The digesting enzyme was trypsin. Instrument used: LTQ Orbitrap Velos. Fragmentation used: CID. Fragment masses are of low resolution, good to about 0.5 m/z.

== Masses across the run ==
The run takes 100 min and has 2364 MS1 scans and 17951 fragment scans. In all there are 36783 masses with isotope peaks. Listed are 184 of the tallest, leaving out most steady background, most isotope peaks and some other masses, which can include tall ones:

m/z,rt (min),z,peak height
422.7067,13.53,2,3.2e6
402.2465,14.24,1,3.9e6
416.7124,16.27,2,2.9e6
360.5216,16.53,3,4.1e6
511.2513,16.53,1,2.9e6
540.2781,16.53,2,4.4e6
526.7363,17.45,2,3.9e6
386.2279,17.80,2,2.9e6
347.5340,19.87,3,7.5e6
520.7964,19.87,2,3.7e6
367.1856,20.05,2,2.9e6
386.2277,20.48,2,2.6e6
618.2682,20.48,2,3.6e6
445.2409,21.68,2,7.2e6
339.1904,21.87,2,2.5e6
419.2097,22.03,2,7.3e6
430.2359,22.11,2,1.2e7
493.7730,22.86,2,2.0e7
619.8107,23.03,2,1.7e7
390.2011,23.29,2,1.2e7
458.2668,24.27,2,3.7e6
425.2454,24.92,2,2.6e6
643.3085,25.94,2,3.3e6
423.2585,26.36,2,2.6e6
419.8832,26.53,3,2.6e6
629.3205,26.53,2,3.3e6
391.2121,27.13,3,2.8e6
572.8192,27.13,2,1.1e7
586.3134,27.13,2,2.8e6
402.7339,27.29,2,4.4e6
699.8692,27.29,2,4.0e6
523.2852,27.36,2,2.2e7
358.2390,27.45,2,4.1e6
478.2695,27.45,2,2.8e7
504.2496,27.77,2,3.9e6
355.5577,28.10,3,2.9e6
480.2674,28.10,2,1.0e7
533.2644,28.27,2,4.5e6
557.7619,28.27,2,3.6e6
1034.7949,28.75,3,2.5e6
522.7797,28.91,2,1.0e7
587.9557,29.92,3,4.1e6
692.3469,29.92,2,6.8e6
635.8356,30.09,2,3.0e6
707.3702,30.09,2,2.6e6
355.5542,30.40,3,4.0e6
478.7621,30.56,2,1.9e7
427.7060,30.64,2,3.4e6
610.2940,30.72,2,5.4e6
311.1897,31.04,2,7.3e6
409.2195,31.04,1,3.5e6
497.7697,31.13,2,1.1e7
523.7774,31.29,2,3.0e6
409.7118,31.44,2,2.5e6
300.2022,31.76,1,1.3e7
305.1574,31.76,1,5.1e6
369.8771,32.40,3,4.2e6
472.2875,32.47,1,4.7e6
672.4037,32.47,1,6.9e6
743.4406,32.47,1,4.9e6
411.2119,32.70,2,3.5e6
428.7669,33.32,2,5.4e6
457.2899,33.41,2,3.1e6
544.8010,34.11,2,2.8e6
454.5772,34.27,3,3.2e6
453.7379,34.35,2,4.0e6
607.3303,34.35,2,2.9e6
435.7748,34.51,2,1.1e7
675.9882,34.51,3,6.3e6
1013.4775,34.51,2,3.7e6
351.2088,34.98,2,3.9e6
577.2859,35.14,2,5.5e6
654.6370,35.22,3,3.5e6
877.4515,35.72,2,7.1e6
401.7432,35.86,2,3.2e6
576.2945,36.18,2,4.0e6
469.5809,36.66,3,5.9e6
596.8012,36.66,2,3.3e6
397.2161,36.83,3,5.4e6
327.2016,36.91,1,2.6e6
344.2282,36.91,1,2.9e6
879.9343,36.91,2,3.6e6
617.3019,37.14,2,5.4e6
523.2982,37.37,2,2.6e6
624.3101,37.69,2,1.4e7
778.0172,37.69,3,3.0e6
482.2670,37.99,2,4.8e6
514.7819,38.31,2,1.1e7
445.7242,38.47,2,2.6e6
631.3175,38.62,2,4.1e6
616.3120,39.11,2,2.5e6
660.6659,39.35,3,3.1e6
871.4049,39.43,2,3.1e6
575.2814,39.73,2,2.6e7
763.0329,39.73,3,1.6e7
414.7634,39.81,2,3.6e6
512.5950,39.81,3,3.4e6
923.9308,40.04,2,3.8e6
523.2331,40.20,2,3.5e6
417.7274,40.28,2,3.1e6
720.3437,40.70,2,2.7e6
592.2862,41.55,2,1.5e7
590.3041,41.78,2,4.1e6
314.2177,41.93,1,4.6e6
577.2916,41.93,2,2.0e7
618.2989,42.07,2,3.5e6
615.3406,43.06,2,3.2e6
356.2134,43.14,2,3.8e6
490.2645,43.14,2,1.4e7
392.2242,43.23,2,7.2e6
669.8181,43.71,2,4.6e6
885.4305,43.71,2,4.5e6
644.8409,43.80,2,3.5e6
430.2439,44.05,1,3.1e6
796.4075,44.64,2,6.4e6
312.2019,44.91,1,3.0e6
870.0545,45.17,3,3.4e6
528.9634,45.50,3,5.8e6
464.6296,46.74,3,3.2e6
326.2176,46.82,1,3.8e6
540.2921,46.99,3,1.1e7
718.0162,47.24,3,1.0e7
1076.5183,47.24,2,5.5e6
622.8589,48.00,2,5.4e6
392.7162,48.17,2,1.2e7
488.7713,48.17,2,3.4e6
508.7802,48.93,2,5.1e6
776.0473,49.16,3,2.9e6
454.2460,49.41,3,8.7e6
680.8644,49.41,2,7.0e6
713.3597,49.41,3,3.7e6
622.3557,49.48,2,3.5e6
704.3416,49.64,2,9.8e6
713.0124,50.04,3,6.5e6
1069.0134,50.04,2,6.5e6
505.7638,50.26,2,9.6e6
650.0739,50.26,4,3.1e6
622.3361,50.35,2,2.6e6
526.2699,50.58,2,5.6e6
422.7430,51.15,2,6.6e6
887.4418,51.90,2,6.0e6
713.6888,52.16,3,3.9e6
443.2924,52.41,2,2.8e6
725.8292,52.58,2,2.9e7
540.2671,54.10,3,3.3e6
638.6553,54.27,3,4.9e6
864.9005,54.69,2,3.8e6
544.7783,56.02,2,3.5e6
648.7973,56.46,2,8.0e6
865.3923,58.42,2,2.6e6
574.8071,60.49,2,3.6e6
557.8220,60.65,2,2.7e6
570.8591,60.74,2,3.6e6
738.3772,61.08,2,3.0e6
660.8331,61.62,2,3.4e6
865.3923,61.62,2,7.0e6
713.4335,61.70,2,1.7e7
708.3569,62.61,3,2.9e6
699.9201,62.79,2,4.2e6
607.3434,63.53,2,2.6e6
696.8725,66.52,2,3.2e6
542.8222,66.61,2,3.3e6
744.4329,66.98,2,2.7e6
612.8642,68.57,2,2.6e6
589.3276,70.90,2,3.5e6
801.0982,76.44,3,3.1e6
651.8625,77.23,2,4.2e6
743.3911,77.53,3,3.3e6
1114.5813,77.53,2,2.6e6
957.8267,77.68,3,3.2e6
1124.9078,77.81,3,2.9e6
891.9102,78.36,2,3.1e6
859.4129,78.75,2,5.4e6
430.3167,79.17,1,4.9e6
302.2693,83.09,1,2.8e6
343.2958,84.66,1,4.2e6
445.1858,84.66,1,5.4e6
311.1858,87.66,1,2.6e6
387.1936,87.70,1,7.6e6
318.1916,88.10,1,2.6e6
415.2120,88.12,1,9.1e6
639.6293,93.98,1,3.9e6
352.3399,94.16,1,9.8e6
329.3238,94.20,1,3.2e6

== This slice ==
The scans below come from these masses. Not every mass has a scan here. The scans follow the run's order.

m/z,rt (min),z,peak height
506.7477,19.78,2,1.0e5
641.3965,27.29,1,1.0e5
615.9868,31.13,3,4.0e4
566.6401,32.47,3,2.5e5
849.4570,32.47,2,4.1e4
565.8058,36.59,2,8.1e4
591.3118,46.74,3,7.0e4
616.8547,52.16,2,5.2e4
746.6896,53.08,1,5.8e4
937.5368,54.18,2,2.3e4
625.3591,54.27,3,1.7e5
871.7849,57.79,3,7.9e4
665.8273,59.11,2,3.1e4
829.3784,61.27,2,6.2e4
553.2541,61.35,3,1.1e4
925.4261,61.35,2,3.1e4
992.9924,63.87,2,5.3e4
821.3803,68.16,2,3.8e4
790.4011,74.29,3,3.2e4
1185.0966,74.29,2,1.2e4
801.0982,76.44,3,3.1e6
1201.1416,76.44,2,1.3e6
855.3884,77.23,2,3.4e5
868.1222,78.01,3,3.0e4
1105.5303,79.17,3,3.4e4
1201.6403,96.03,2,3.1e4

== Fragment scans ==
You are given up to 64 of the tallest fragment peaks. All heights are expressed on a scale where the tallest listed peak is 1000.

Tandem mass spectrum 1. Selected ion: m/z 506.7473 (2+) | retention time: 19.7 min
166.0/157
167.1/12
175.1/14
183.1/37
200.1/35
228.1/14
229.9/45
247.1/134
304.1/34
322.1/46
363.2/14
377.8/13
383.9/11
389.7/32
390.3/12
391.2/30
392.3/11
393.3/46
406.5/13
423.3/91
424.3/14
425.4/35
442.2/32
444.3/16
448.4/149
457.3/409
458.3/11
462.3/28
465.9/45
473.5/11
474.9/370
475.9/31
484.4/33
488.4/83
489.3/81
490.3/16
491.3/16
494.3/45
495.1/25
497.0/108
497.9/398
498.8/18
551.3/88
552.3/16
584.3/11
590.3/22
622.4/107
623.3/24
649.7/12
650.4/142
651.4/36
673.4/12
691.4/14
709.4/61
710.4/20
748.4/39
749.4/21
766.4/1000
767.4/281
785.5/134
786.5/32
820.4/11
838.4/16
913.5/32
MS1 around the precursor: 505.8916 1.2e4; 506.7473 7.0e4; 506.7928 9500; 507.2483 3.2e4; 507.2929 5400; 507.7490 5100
Top hit: VM(ox)GSAQTFR, near certain
Peak identities: {"b2": 247.1, "b3": 304.1, "y2": 322.1, "b4": 391.2, "b4+i": 392.3, "y3": 423.3, "y3+i": 424.3, "y8-H2O(2+)": 448.4, "y8(2+)": 457.3, "b5": 462.3, "p-H2O(2+)": 497.9, "y4": 551.3, "y4+i": 552.3, "b6": 590.3, "y5": 622.4, "y5+i": 623.3, "y6": 709.4, "y6+i": 710.4, "y7-H2O": 748.4, "y7": 766.4, "y7+i": 767.4, "y8": 913.5}

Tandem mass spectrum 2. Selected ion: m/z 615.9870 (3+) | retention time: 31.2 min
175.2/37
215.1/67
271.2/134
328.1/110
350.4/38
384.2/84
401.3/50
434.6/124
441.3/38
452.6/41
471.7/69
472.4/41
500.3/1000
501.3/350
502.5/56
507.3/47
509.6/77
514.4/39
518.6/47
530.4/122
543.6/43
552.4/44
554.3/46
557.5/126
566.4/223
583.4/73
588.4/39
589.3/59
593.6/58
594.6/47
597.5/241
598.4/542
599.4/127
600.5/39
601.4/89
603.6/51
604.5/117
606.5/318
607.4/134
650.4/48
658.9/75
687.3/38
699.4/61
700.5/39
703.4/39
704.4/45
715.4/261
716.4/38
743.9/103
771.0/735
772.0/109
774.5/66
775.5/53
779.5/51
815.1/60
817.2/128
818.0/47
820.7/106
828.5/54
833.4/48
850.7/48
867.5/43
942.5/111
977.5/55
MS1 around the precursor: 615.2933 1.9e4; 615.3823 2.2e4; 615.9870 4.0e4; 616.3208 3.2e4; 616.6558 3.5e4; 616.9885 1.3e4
Top hit: KM(ox)GAQTAEANINAGIAAAK, near certain
Peak identities: {"y3-H2O": 271.2, "y11(2+)": 507.3, "y6": 530.4, "b11-H2O(2+)": 557.5, "b11(2+)": 566.4, "y7-H2O": 583.4, "y13-H2O(2+)": 598.4, "y7": 601.4, "b13(2+)": 658.9, "b7": 704.4, "y8": 715.4, "y8+i": 716.4, "b15(2+)": 743.9, "b16(2+)": 779.5, "b17(2+)": 815.1, "y9": 828.5, "b8": 833.4, "y10": 942.5}

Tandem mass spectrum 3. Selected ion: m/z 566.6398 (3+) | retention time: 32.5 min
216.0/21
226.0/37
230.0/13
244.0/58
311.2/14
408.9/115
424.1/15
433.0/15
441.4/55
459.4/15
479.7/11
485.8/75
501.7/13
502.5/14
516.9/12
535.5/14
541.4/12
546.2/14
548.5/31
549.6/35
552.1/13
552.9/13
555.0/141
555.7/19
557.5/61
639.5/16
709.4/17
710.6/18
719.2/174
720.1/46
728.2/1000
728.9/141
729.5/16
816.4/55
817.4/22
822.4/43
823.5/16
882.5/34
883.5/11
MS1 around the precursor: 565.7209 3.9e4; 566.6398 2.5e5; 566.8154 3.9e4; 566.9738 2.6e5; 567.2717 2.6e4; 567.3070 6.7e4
Top hit: NEPVKVNTPGSVSEIK, very likely
Peak identities: {"a2": 216.0, "b2-H2O": 226.0, "b2": 244.0, "y8(2+)": 408.9, "y14(3+)": 485.8, "y7 or y14-H2O(2+)": 719.2, "y14(2+)": 728.2, "y8": 816.4, "y8+i": 817.4, "b8": 882.5, "b8+i": 883.5}

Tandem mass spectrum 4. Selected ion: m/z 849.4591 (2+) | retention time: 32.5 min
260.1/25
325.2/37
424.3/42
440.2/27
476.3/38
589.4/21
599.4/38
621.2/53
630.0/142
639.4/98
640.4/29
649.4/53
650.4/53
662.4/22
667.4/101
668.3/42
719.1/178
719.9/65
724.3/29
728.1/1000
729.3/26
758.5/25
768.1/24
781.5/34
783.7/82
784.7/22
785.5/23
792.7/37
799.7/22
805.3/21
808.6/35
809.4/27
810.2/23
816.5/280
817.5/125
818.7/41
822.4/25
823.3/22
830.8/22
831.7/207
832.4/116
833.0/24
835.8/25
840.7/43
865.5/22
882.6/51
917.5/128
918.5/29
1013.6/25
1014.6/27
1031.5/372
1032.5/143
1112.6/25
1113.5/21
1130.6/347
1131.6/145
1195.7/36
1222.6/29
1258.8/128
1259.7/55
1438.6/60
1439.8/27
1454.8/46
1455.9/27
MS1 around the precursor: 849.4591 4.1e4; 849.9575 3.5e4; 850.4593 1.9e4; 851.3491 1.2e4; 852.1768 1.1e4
The same neutral mass as scan 3, at another charge and at about the same time. Shared peaks include that scan's b8, y8 and y14(2+).
Top hit: NEPVKVNTPGSVSEIK, near certain
Peak identities: {"y2": 260.1, "b4": 440.2, "y4": 476.3, "y12(2+)": 630.0, "a6": 639.4, "b6-H2O": 649.4, "b6-NH3": 650.4, "y6": 662.4, "b6": 667.4, "b6+i": 668.3, "y14-H2O(2+) or y7": 719.1, "y14(2+)": 728.1, "b7": 781.5, "y15-H2O(2+)": 783.7, "y15(2+)": 792.7, "y8": 816.5, "y8+i": 817.5, "b8-NH3": 865.5, "b8": 882.6, "y9": 917.5, "y9+i": 918.5, "y10-H2O": 1013.6, "y10-NH3": 1014.6, "y10": 1031.5, "y10+i": 1032.5, "y11-H2O": 1112.6, "y11": 1130.6, "y11+i": 1131.6, "b12": 1222.6, "y12": 1258.8, "y12+i": 1259.7, "b14": 1438.6, "b14+i": 1439.8, "y14": 1454.8, "y14+i": 1455.9}

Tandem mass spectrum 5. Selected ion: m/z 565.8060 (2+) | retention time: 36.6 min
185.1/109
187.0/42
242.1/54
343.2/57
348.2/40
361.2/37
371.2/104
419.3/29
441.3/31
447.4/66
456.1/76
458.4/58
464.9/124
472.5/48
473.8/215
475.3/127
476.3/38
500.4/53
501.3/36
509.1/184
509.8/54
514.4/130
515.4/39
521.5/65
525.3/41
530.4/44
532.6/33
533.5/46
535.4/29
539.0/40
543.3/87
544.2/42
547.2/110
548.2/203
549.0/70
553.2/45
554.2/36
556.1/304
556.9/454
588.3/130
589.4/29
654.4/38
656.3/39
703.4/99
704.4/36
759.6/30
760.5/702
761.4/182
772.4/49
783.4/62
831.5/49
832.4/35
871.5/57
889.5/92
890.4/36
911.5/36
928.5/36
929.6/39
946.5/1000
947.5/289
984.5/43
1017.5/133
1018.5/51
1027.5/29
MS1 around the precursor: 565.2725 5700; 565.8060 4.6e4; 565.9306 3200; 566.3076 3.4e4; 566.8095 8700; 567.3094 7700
Top hit: LAGEGDINTLK, near certain
Peak identities: {"b2": 185.1, "y3": 361.2, "b4": 371.2, "y9-H2O(2+)": 464.9, "y9(2+)": 473.8, "y4": 475.3, "y4+i": 476.3, "y10(2+)": 509.1, "b6-H2O": 525.3, "b6": 543.3, "b6+i": 544.2, "p-H2O(2+)": 556.9, "y5": 588.3, "y5+i": 589.4, "b7": 656.3, "y6": 703.4, "y6+i": 704.4, "y7": 760.5, "y7+i": 761.4, "y8": 889.5, "y8+i": 890.4, "y9-H2O": 928.5, "y9-NH3": 929.6, "y9": 946.5, "y9+i": 947.5, "b10": 984.5, "y10": 1017.5, "y10+i": 1018.5}

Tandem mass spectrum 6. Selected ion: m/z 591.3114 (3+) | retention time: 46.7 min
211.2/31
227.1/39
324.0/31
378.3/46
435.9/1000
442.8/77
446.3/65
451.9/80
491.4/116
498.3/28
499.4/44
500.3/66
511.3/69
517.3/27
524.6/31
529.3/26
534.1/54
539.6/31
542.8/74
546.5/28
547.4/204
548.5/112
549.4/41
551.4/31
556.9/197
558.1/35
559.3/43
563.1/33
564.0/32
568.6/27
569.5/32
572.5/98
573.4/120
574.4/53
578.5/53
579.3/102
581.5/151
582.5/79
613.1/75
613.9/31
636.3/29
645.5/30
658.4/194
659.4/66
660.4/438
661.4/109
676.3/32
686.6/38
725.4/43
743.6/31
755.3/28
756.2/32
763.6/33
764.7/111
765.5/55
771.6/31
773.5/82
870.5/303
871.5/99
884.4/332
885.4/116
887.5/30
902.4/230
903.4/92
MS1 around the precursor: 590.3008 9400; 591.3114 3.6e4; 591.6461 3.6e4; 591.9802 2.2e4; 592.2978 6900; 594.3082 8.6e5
Top hit: ENERFPEPIITPTTK, near certain
Peak identities: {"b2-NH3": 227.1, "y8(2+)": 435.9, "y4": 446.3, "b7(2+)": 451.9, "b8-H2O(2+) or y9-H2O(2+)": 491.4, "b4-H2O": 511.3, "y5": 547.4, "b9(2+)": 556.9, "b5-H2O": 658.4, "y6": 660.4, "y6+i": 661.4, "b5": 676.3, "y7": 773.5, "y8": 870.5, "y8+i": 871.5, "b7-H2O": 884.4, "b7-H2O+i": 885.4, "b7": 902.4, "b7+i": 903.4}

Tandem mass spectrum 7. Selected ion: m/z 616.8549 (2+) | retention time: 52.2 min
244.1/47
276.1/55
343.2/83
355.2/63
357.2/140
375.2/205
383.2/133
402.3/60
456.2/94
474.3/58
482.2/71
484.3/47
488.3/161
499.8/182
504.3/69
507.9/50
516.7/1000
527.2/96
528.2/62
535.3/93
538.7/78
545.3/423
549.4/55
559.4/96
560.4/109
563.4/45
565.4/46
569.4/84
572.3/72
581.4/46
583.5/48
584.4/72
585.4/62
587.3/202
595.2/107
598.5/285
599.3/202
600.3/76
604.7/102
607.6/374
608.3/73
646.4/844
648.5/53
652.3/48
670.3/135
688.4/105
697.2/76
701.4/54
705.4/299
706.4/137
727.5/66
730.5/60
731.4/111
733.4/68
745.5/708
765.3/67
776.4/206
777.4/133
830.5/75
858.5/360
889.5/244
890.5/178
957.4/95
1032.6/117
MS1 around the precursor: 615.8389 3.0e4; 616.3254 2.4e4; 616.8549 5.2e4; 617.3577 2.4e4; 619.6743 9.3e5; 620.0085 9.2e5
Top hit: no peptide assigned

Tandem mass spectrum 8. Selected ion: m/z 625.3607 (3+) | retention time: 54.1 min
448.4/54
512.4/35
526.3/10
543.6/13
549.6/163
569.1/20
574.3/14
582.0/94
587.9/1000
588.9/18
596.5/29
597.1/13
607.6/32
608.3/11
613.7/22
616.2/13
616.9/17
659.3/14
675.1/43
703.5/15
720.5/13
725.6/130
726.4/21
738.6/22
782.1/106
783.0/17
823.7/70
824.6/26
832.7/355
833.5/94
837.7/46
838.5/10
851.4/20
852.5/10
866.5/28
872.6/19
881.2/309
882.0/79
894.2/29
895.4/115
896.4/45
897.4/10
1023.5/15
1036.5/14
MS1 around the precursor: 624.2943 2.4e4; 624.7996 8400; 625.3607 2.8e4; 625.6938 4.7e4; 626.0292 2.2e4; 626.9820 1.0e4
Top hit: IPTLTIVIKPTDNASYK, near certain
Peak identities: {"y8(2+)": 448.4, "y9(2+)": 512.4, "y5 or y16-H2O(3+)": 582.0, "y16(3+)": 587.9, "y12(2+)": 675.1, "y13(2+)": 725.6, "b7": 738.6, "y14(2+)": 782.1, "y15(2+)": 832.7, "y16(2+)": 881.2, "y8": 895.4, "y8+i": 896.4}

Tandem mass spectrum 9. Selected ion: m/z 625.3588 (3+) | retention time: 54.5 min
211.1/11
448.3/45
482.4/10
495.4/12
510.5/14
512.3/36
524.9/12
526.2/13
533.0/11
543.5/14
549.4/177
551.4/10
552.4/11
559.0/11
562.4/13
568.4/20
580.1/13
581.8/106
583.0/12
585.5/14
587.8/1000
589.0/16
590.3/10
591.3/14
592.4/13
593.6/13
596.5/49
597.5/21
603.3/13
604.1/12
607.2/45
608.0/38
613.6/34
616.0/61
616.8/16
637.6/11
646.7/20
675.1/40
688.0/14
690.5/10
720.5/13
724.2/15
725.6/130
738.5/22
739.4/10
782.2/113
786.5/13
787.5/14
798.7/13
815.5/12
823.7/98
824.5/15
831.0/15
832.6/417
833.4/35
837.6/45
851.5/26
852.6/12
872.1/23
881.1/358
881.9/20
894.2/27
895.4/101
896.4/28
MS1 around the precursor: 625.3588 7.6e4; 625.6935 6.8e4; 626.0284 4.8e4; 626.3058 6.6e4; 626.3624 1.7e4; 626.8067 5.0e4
Same precursor as scan 8 and at about the same time. Shared peaks include that scan's y8(2+), y9(2+), y12(2+), y13(2+), y14(2+), y15(2+), y16(2+) and y16(3+).
Top hit: IPTLTIVIKPTDNASYK, near certain
Peak identities: {"y8(2+)": 448.3, "y9(2+)": 512.3, "y15-H2O(3+)": 549.4, "y16-H2O(3+)": 581.8, "y16(3+)": 587.8, "y12(2+)": 675.1, "y13(2+)": 725.6, "b7": 738.5, "b7+i": 739.4, "y14(2+)": 782.2, "y15-H2O(2+)": 823.7, "y15(2+)": 832.6, "b8": 851.5, "b8+i": 852.6, "y16-H2O(2+)": 872.1, "y16(2+)": 881.1, "y8": 895.4, "y8+i": 896.4}

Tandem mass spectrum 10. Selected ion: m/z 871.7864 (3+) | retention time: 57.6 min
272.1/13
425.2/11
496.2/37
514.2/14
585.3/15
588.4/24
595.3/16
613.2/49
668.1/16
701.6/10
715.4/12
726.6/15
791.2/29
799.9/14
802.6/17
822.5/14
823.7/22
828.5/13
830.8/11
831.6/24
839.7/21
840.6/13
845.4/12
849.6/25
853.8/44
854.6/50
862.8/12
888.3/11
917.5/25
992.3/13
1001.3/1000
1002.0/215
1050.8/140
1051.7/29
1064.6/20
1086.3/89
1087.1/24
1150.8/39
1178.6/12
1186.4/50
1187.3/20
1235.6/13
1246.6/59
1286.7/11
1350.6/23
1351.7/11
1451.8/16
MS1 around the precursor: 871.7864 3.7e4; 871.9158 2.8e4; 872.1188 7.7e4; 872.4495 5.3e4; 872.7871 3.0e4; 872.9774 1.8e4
Top hit: EIAEAVPEEPLVLHGGSGIPEDQVK, very likely
Peak identities: {"b5-H2O": 496.2, "b6": 613.2, "y23(3+)": 791.2, "y16(2+)": 823.7, "y19(2+)": 1001.3, "y20(2+)": 1050.8, "y21(2+) or y11": 1086.3, "y22(2+)": 1150.8, "y23(2+)": 1186.4}

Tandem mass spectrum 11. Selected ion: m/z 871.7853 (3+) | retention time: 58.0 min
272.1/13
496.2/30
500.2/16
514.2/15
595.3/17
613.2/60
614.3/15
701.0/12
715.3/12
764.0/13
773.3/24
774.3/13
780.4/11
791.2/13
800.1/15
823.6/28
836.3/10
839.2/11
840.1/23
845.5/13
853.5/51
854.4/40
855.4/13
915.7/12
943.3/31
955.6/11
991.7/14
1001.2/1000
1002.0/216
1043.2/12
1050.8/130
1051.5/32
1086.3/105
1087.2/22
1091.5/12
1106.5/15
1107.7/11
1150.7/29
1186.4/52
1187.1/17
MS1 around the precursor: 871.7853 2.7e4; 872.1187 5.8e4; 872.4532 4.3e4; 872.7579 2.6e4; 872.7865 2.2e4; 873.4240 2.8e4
Same precursor as scan 10 and at about the same time. The peaks in common include that scan's b6, y16(2+), y19(2+), y20(2+), y22(2+) and y23(2+).
Top hit: EIAEAVPEEPLVLHGGSGIPEDQVK, very likely
Peak identities: {"b5-H2O": 496.2, "b6": 613.2, "b6+i": 614.3, "y16(2+)": 823.6, "y18-H2O(2+)": 943.3, "y19(2+)": 1001.2, "y20(2+)": 1050.8, "y21(2+) or y11": 1086.3, "y22(2+)": 1150.7, "y23(2+)": 1186.4}

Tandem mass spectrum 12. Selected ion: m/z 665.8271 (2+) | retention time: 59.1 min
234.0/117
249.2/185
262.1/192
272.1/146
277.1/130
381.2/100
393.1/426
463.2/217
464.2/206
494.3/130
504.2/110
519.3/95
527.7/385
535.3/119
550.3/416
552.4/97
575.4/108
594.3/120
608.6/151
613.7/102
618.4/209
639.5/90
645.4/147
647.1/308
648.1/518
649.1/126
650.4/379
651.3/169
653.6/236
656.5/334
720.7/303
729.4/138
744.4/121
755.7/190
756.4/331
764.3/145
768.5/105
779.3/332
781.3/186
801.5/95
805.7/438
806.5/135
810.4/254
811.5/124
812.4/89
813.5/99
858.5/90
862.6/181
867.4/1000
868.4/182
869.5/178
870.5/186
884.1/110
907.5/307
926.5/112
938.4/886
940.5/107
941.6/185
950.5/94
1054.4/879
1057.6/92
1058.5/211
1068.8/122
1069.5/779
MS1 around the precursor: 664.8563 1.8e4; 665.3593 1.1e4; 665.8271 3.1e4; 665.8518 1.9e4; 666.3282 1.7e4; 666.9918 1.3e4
Top hit: NFMAGFISGTTGK, near certain
Peak identities: {"a2": 234.0, "b2": 262.1, "b3": 393.1, "y5": 463.2, "b4": 464.2, "b5-NH3": 504.2, "y11(2+)": 535.3, "y6": 550.3, "p-H2O(2+)": 656.5, "b7-NH3": 764.3, "b7": 781.3, "y8": 810.4, "y8+i": 811.5, "y9": 867.4, "y10": 938.4, "y11": 1069.5}

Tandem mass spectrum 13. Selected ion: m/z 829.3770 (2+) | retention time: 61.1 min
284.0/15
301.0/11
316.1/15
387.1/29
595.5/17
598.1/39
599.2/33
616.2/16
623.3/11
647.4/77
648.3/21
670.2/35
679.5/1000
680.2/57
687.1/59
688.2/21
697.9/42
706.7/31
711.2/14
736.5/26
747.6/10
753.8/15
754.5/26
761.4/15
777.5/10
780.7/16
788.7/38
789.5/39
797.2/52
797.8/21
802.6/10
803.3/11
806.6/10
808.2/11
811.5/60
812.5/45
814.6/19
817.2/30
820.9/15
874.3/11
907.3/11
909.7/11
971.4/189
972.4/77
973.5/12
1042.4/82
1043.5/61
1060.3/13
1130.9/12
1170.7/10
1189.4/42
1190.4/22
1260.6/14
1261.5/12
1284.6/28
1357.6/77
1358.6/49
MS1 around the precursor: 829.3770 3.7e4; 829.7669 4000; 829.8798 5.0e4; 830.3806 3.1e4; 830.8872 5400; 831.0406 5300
Top hit: WNPAM(ox)APYIFM(ox)ER, near certain
Peak identities: {"b6-NH3": 670.2, "y11(2+)": 679.5, "b6": 687.1, "b6+i": 688.2, "y12(2+)": 736.5, "y7": 971.4, "y7+i": 972.4, "y8": 1042.4, "y11": 1357.6, "y11+i": 1358.6}

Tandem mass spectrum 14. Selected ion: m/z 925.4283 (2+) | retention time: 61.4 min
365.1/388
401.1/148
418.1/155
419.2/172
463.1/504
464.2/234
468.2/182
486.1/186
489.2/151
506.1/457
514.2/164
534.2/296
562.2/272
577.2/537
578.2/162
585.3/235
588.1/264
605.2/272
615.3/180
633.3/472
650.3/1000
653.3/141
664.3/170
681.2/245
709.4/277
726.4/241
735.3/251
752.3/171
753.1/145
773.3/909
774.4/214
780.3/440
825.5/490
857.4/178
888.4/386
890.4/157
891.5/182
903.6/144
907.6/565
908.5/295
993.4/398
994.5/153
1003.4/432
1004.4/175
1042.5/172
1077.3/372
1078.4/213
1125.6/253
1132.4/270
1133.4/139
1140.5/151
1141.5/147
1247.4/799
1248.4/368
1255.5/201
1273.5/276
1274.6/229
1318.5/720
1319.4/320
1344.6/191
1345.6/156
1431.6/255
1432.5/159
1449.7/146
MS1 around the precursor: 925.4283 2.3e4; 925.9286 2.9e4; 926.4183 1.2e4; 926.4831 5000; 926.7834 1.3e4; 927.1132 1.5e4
Top hit: TVFALADEDDPVASDER, near certain
Peak identities: {"b4-H2O or y3-H2O": 401.1, "b4 or y3": 419.2, "y4-NH3": 489.2, "y4": 506.1, "b5-H2O": 514.2, "y5": 577.2, "y5+i": 578.2, "b6-H2O": 585.3, "y7": 773.3, "y7+i": 774.4, "y15(2+)": 825.5, "y8": 888.4, "y9": 1003.4, "y9+i": 1004.4, "b10": 1077.3, "b10+i": 1078.4, "y10": 1132.4, "y10+i": 1133.4, "y11": 1247.4, "y11+i": 1248.4, "b12-H2O": 1255.5, "b12": 1273.5, "b12+i": 1274.6, "y12": 1318.5, "y12+i": 1319.4, "b13": 1344.6, "b13+i": 1345.6, "y13 or b14": 1431.6}

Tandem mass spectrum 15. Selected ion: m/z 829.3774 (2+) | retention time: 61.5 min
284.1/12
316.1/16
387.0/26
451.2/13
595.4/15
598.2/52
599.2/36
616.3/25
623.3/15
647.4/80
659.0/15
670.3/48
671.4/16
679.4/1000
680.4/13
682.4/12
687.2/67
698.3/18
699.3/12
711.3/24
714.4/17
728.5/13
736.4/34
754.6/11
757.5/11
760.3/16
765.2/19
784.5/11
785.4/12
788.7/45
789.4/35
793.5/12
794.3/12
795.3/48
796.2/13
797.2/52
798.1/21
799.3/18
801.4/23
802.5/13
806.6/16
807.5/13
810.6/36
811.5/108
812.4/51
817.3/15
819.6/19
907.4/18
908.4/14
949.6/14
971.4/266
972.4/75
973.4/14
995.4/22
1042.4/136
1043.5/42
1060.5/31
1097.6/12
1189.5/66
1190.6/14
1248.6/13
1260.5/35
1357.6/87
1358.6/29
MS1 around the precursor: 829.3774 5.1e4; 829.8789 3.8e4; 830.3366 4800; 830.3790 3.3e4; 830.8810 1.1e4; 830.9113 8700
Same precursor as scan 13 and at about the same time. Recurring here: that scan's b6, y7, y8, y11, y11(2+) and y12(2+).
Top hit: WNPAM(ox)APYIFM(ox)ER, near certain
Peak identities: {"b5": 616.3, "y11(2+)": 679.4, "b6": 687.2, "y5": 711.3, "y12(2+)": 736.4, "y7": 971.4, "y7+i": 972.4, "y8": 1042.4, "b9": 1060.5, "y10": 1260.5, "y11": 1357.6, "y11+i": 1358.6}

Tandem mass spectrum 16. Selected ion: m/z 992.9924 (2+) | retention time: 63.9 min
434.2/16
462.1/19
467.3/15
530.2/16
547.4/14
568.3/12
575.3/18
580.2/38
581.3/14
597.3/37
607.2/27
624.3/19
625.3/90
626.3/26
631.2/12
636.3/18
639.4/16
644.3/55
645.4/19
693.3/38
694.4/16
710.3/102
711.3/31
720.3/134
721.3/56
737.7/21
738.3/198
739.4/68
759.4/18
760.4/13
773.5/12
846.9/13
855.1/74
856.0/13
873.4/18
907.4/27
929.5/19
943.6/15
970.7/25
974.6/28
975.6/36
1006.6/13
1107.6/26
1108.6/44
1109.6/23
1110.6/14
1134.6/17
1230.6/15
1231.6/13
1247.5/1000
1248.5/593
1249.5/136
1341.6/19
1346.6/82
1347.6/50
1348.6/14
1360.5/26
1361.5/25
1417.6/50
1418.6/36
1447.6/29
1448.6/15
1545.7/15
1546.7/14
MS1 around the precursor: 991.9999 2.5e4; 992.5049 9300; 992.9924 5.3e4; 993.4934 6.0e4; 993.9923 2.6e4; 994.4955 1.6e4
Top hit: IYYGAGIPNYNDPTWIK, near certain
Peak identities: {"a6": 597.3, "b6-H2O": 607.2, "b6": 625.3, "y5": 644.3, "y5+i": 645.4, "a7": 710.3, "b7-H2O": 720.3, "b7": 738.3, "b7+i": 739.4, "y6": 759.4, "y15(2+)": 855.1, "y7": 873.4, "y10": 1247.5, "y10+i": 1248.5, "b12": 1341.6, "y12": 1417.6, "y12+i": 1418.6}

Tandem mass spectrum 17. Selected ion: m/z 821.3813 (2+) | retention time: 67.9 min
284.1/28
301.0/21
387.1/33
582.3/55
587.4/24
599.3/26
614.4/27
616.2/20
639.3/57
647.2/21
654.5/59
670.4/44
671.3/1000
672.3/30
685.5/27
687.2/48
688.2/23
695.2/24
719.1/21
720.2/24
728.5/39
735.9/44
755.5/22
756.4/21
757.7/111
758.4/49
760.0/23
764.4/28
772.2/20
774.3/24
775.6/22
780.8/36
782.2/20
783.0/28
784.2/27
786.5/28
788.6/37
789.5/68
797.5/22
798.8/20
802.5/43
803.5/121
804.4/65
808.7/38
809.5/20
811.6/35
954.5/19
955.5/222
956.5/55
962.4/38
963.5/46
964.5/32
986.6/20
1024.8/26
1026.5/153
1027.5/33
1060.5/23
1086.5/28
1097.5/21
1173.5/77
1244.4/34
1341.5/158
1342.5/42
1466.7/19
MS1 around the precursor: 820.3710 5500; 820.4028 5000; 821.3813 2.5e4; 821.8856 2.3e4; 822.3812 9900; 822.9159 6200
Compared with scan 13, the neutral mass is about 15.99 Da lighter. Shared peaks include that scan's b6. Moved by the same mass, divided by the ion's charge: that scan's y7 to 955.5, y8 to 1026.5, y11 to 1341.5, y11(2+) to 671.3, y12(2+) to 728.5.
Top hit: WNPAM(ox)APYIFMER, near certain
Peak identities: {"b2-NH3": 284.1, "b2": 301.0, "y4": 582.3, "y9(2+)": 587.4, "b5-NH3": 599.3, "b5": 616.2, "y11(2+)": 671.3, "b6": 687.2, "b6+i": 688.2, "y5": 695.2, "y12(2+)": 728.5, "b7": 784.2, "y7": 955.5, "y7+i": 956.5, "y8": 1026.5, "y8+i": 1027.5, "b9": 1060.5, "y9": 1173.5, "y11": 1341.5, "y11+i": 1342.5}

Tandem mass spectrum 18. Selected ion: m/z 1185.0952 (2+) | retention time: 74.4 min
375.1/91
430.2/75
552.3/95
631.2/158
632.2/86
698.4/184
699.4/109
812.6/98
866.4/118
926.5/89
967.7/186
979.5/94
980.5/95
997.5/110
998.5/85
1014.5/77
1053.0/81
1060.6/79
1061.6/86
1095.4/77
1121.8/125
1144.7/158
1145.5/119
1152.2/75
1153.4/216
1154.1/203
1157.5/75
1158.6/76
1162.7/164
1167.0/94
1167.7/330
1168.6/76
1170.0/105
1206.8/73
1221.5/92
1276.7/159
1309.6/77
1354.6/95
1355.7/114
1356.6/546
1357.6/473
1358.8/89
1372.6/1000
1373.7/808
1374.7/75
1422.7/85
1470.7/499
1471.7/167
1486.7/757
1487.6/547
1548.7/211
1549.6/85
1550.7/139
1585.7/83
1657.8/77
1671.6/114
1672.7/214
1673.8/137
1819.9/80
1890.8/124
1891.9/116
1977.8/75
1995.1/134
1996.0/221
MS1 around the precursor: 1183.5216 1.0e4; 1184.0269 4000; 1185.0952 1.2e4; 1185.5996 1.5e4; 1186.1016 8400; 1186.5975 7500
Top hit: MAFISFSVNPNTTM(ox)NPLLVEK, very likely
Peak identities: {"y3": 375.1, "y6": 698.4, "y6+i": 699.4, "y7": 812.6, "b9-H2O": 979.5, "b9-NH3": 980.5, "b9": 997.5, "b9+i": 998.5, "y9": 1060.6, "b12": 1309.6, "y12-H2O": 1354.6, "y12": 1372.6, "y12+i": 1373.7, "y13": 1486.7, "y13+i": 1487.6, "y14": 1585.7, "b15": 1671.6, "y15": 1672.7, "y15+i": 1673.8, "y16": 1819.9, "b18-NH3": 1977.8, "b18": 1995.1}

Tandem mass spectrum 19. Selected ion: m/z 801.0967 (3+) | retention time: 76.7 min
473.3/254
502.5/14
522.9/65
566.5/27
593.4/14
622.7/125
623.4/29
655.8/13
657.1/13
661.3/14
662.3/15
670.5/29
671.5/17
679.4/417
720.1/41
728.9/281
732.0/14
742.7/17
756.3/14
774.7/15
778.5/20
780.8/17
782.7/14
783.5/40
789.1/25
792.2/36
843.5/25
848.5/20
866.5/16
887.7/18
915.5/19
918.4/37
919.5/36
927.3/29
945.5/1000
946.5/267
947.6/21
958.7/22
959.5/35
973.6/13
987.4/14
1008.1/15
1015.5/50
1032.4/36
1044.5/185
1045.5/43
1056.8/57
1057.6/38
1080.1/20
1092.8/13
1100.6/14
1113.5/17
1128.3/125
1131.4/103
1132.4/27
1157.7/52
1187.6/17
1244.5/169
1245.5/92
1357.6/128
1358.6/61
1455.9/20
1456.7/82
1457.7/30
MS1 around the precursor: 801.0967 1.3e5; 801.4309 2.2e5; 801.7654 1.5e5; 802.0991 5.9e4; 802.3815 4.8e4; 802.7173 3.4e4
Top hit: VFDGELQEGGVLIVPQNFAVAAK, near certain
Peak identities: {"y9(2+)": 473.3, "y10(2+)": 522.9, "b12(2+)": 622.7, "b13-H2O(2+)": 670.5, "b13(2+)": 679.4, "b14(2+)": 728.9, "y8": 848.5, "y9": 945.5, "y9+i": 946.5, "b10": 1032.4, "y10": 1044.5, "y10+i": 1045.5, "b22(2+)": 1128.3, "b11": 1131.4, "b11+i": 1132.4, "y11": 1157.7, "b12": 1244.5, "b12+i": 1245.5, "b13": 1357.6, "b13+i": 1358.6, "b14": 1456.7, "b14+i": 1457.7}

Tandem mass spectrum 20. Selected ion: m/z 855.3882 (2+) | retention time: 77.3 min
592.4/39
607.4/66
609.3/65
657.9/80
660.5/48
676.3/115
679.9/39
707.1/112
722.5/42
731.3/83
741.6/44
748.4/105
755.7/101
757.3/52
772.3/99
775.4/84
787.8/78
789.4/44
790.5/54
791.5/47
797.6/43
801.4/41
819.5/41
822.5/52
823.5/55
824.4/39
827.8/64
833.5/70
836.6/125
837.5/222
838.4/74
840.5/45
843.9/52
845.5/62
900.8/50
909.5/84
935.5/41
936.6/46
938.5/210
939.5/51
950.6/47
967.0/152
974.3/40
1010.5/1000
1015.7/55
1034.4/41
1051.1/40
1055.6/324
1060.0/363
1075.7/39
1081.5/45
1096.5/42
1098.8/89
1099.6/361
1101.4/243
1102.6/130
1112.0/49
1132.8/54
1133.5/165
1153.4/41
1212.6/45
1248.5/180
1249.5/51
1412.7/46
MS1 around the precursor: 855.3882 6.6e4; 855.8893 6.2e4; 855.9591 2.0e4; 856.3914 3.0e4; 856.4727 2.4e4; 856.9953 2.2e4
Top hit: DFAQFYYVDELDGK, very likely
Peak identities: {"b5-NH3": 592.4, "b5": 609.3, "y6": 676.3, "y7-H2O": 757.3, "b6": 772.3, "y7": 775.4, "b7": 935.5, "y8": 938.5, "y8+i": 939.5, "b8": 1034.4, "y9": 1101.4, "y9+i": 1102.6, "y10": 1248.5, "y10+i": 1249.5}

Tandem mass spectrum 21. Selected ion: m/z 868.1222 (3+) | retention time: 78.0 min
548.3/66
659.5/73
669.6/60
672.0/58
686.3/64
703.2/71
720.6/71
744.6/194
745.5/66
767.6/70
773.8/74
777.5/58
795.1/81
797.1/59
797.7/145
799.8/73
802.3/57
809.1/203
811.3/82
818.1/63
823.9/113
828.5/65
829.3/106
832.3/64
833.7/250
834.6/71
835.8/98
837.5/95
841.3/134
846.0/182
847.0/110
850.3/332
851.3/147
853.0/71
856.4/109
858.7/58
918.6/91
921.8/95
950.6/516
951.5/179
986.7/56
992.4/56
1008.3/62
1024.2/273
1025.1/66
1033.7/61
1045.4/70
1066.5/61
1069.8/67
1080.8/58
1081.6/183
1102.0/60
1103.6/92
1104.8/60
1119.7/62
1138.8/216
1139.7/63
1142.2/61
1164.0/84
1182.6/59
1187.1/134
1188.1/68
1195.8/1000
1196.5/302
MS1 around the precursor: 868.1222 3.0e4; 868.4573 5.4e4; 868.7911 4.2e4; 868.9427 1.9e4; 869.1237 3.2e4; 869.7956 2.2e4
Top hit: VINDNFGIIEGLM(ox)TTVHAITATQK, very likely
Peak identities: {"y5": 548.3, "y12(2+)": 659.5, "b6-NH3": 686.3, "b6": 703.2, "y14(2+)": 744.6, "y22(3+)": 797.7, "y15(2+) or b15-H2O(2+)": 809.1, "b8-NH3 or y16-H2O(2+)": 856.4, "y17(2+)": 921.8, "y18(2+)": 950.6, "b9": 986.7, "y19(2+)": 1024.2, "y20(2+)": 1081.6, "y21(2+)": 1138.8, "y22(2+)": 1195.8}

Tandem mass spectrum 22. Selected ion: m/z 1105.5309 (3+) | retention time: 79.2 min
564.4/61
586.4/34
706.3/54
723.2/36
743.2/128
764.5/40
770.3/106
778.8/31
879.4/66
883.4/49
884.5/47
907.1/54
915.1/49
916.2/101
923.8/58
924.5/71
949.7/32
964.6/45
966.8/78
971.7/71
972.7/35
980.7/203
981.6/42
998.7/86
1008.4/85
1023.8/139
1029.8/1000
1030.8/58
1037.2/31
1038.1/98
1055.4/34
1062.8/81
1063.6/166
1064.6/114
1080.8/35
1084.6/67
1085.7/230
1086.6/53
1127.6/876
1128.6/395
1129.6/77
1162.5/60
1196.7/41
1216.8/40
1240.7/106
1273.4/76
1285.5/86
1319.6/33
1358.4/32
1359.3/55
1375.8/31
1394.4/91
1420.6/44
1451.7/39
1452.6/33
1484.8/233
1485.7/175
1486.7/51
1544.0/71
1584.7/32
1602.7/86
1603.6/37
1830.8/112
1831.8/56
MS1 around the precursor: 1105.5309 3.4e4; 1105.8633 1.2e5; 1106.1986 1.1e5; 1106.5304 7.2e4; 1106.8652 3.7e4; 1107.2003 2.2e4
Top hit: LDPSDAM(ox)FVDVIHTDSAPFIPFLGFGM(ox)SQK, near certain
Peak identities: {"y10(2+)": 564.4, "y13(2+)": 743.2, "y7": 770.3, "y16(2+)": 879.4, "y8": 883.4, "b17-H2O(2+)": 907.1, "b17(2+)": 916.2, "b18(2+)": 964.6, "y18(2+)": 998.7, "y28-H2O(3+) or y28-NH3(3+)": 1023.8, "y28(3+)": 1029.8, "b19(2+)": 1038.1, "b20-H2O(2+)": 1085.7, "y10": 1127.6, "y10+i": 1128.6, "b22(2+)": 1216.8, "y11": 1240.7, "y23(2+)": 1285.5, "b12": 1319.6, "y25(2+)": 1394.4, "y26(2+)": 1451.7, "y13": 1484.8, "y13+i": 1485.7, "y28(2+)": 1544.0, "b29(2+)": 1584.7, "b17": 1830.8, "b17+i": 1831.8}

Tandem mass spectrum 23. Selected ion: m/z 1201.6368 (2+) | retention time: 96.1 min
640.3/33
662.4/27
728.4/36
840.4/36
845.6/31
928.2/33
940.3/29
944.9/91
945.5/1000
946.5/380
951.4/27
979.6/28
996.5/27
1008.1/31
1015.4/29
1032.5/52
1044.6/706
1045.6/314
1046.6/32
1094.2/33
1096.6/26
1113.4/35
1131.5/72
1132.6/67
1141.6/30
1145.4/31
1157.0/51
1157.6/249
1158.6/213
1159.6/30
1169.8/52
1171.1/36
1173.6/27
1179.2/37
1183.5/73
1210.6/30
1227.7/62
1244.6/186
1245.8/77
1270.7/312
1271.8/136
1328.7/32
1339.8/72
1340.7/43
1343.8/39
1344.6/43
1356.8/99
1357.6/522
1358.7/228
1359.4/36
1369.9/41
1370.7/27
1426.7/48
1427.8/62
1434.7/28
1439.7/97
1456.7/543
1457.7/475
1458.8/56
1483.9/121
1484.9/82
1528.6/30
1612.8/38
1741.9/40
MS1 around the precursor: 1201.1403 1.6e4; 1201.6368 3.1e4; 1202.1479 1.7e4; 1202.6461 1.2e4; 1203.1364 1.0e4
Top hit: VFDGELQEGGVLIVPQNFAVAAK at M+1, toss-up; VFDGELQEGGVLIVPQN(deam)FAVAAK, long shot; VFDGELQEGGVLIVPQ(deam)NFAVAAK, long shot
Peak identities (top candidate): {"y9": 945.5, "y9+i": 946.5, "b10-NH3": 1015.4, "b10": 1032.5, "y10": 1044.6, "y10+i": 1045.6, "b11": 1131.5, "y11": 1157.6, "y11+i": 1158.6, "b12-NH3": 1227.7, "b12": 1244.6, "b12+i": 1245.8, "y12": 1270.7, "y12+i": 1271.8, "b13-H2O": 1339.8, "b13": 1357.6, "b13+i": 1358.7, "y13": 1369.9, "y13+i": 1370.7, "y14": 1426.7, "b14-NH3": 1439.7, "b14": 1456.7, "b14+i": 1457.7, "y15": 1483.9, "y15+i": 1484.9, "y16": 1612.8}

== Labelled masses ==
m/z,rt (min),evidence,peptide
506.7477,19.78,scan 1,VM(ox)GSAQTFR
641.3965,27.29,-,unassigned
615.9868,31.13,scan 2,KM(ox)GAQTAEANINAGIAAAK
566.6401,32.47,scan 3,NEPVKVNTPGSVSEIK
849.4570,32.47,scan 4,NEPVKVNTPGSVSEIK
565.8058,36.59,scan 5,LAGEGDINTLK
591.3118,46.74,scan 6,ENERFPEPIITPTTK
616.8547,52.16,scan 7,unassigned
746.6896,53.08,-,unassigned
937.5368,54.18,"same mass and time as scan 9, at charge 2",IPTLTIVIKPTDNASYK
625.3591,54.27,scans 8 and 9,IPTLTIVIKPTDNASYK
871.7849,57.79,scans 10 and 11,EIAEAVPEEPLVLHGGSGIPEDQVK
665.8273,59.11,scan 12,NFMAGFISGTTGK
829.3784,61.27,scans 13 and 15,WNPAM(ox)APYIFM(ox)ER
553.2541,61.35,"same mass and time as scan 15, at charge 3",WNPAM(ox)APYIFM(ox)ER
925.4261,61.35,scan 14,TVFALADEDDPVASDER
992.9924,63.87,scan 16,IYYGAGIPNYNDPTWIK
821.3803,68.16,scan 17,WNPAM(ox)APYIFMER
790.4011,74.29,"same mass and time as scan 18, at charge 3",MAFISFSVNPNTTM(ox)NPLLVEK
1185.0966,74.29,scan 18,MAFISFSVNPNTTM(ox)NPLLVEK
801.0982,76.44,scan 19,VFDGELQEGGVLIVPQNFAVAAK
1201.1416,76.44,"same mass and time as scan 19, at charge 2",VFDGELQEGGVLIVPQNFAVAAK
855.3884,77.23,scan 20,DFAQFYYVDELDGK
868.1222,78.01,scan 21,VINDNFGIIEGLM(ox)TTVHAITATQK
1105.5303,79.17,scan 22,LDPSDAM(ox)FVDVIHTDSAPFIPFLGFGM(ox)SQK
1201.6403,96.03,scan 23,VFDGELQEGGVLIVPQNFAVAAK at M+1 (modification uncertain)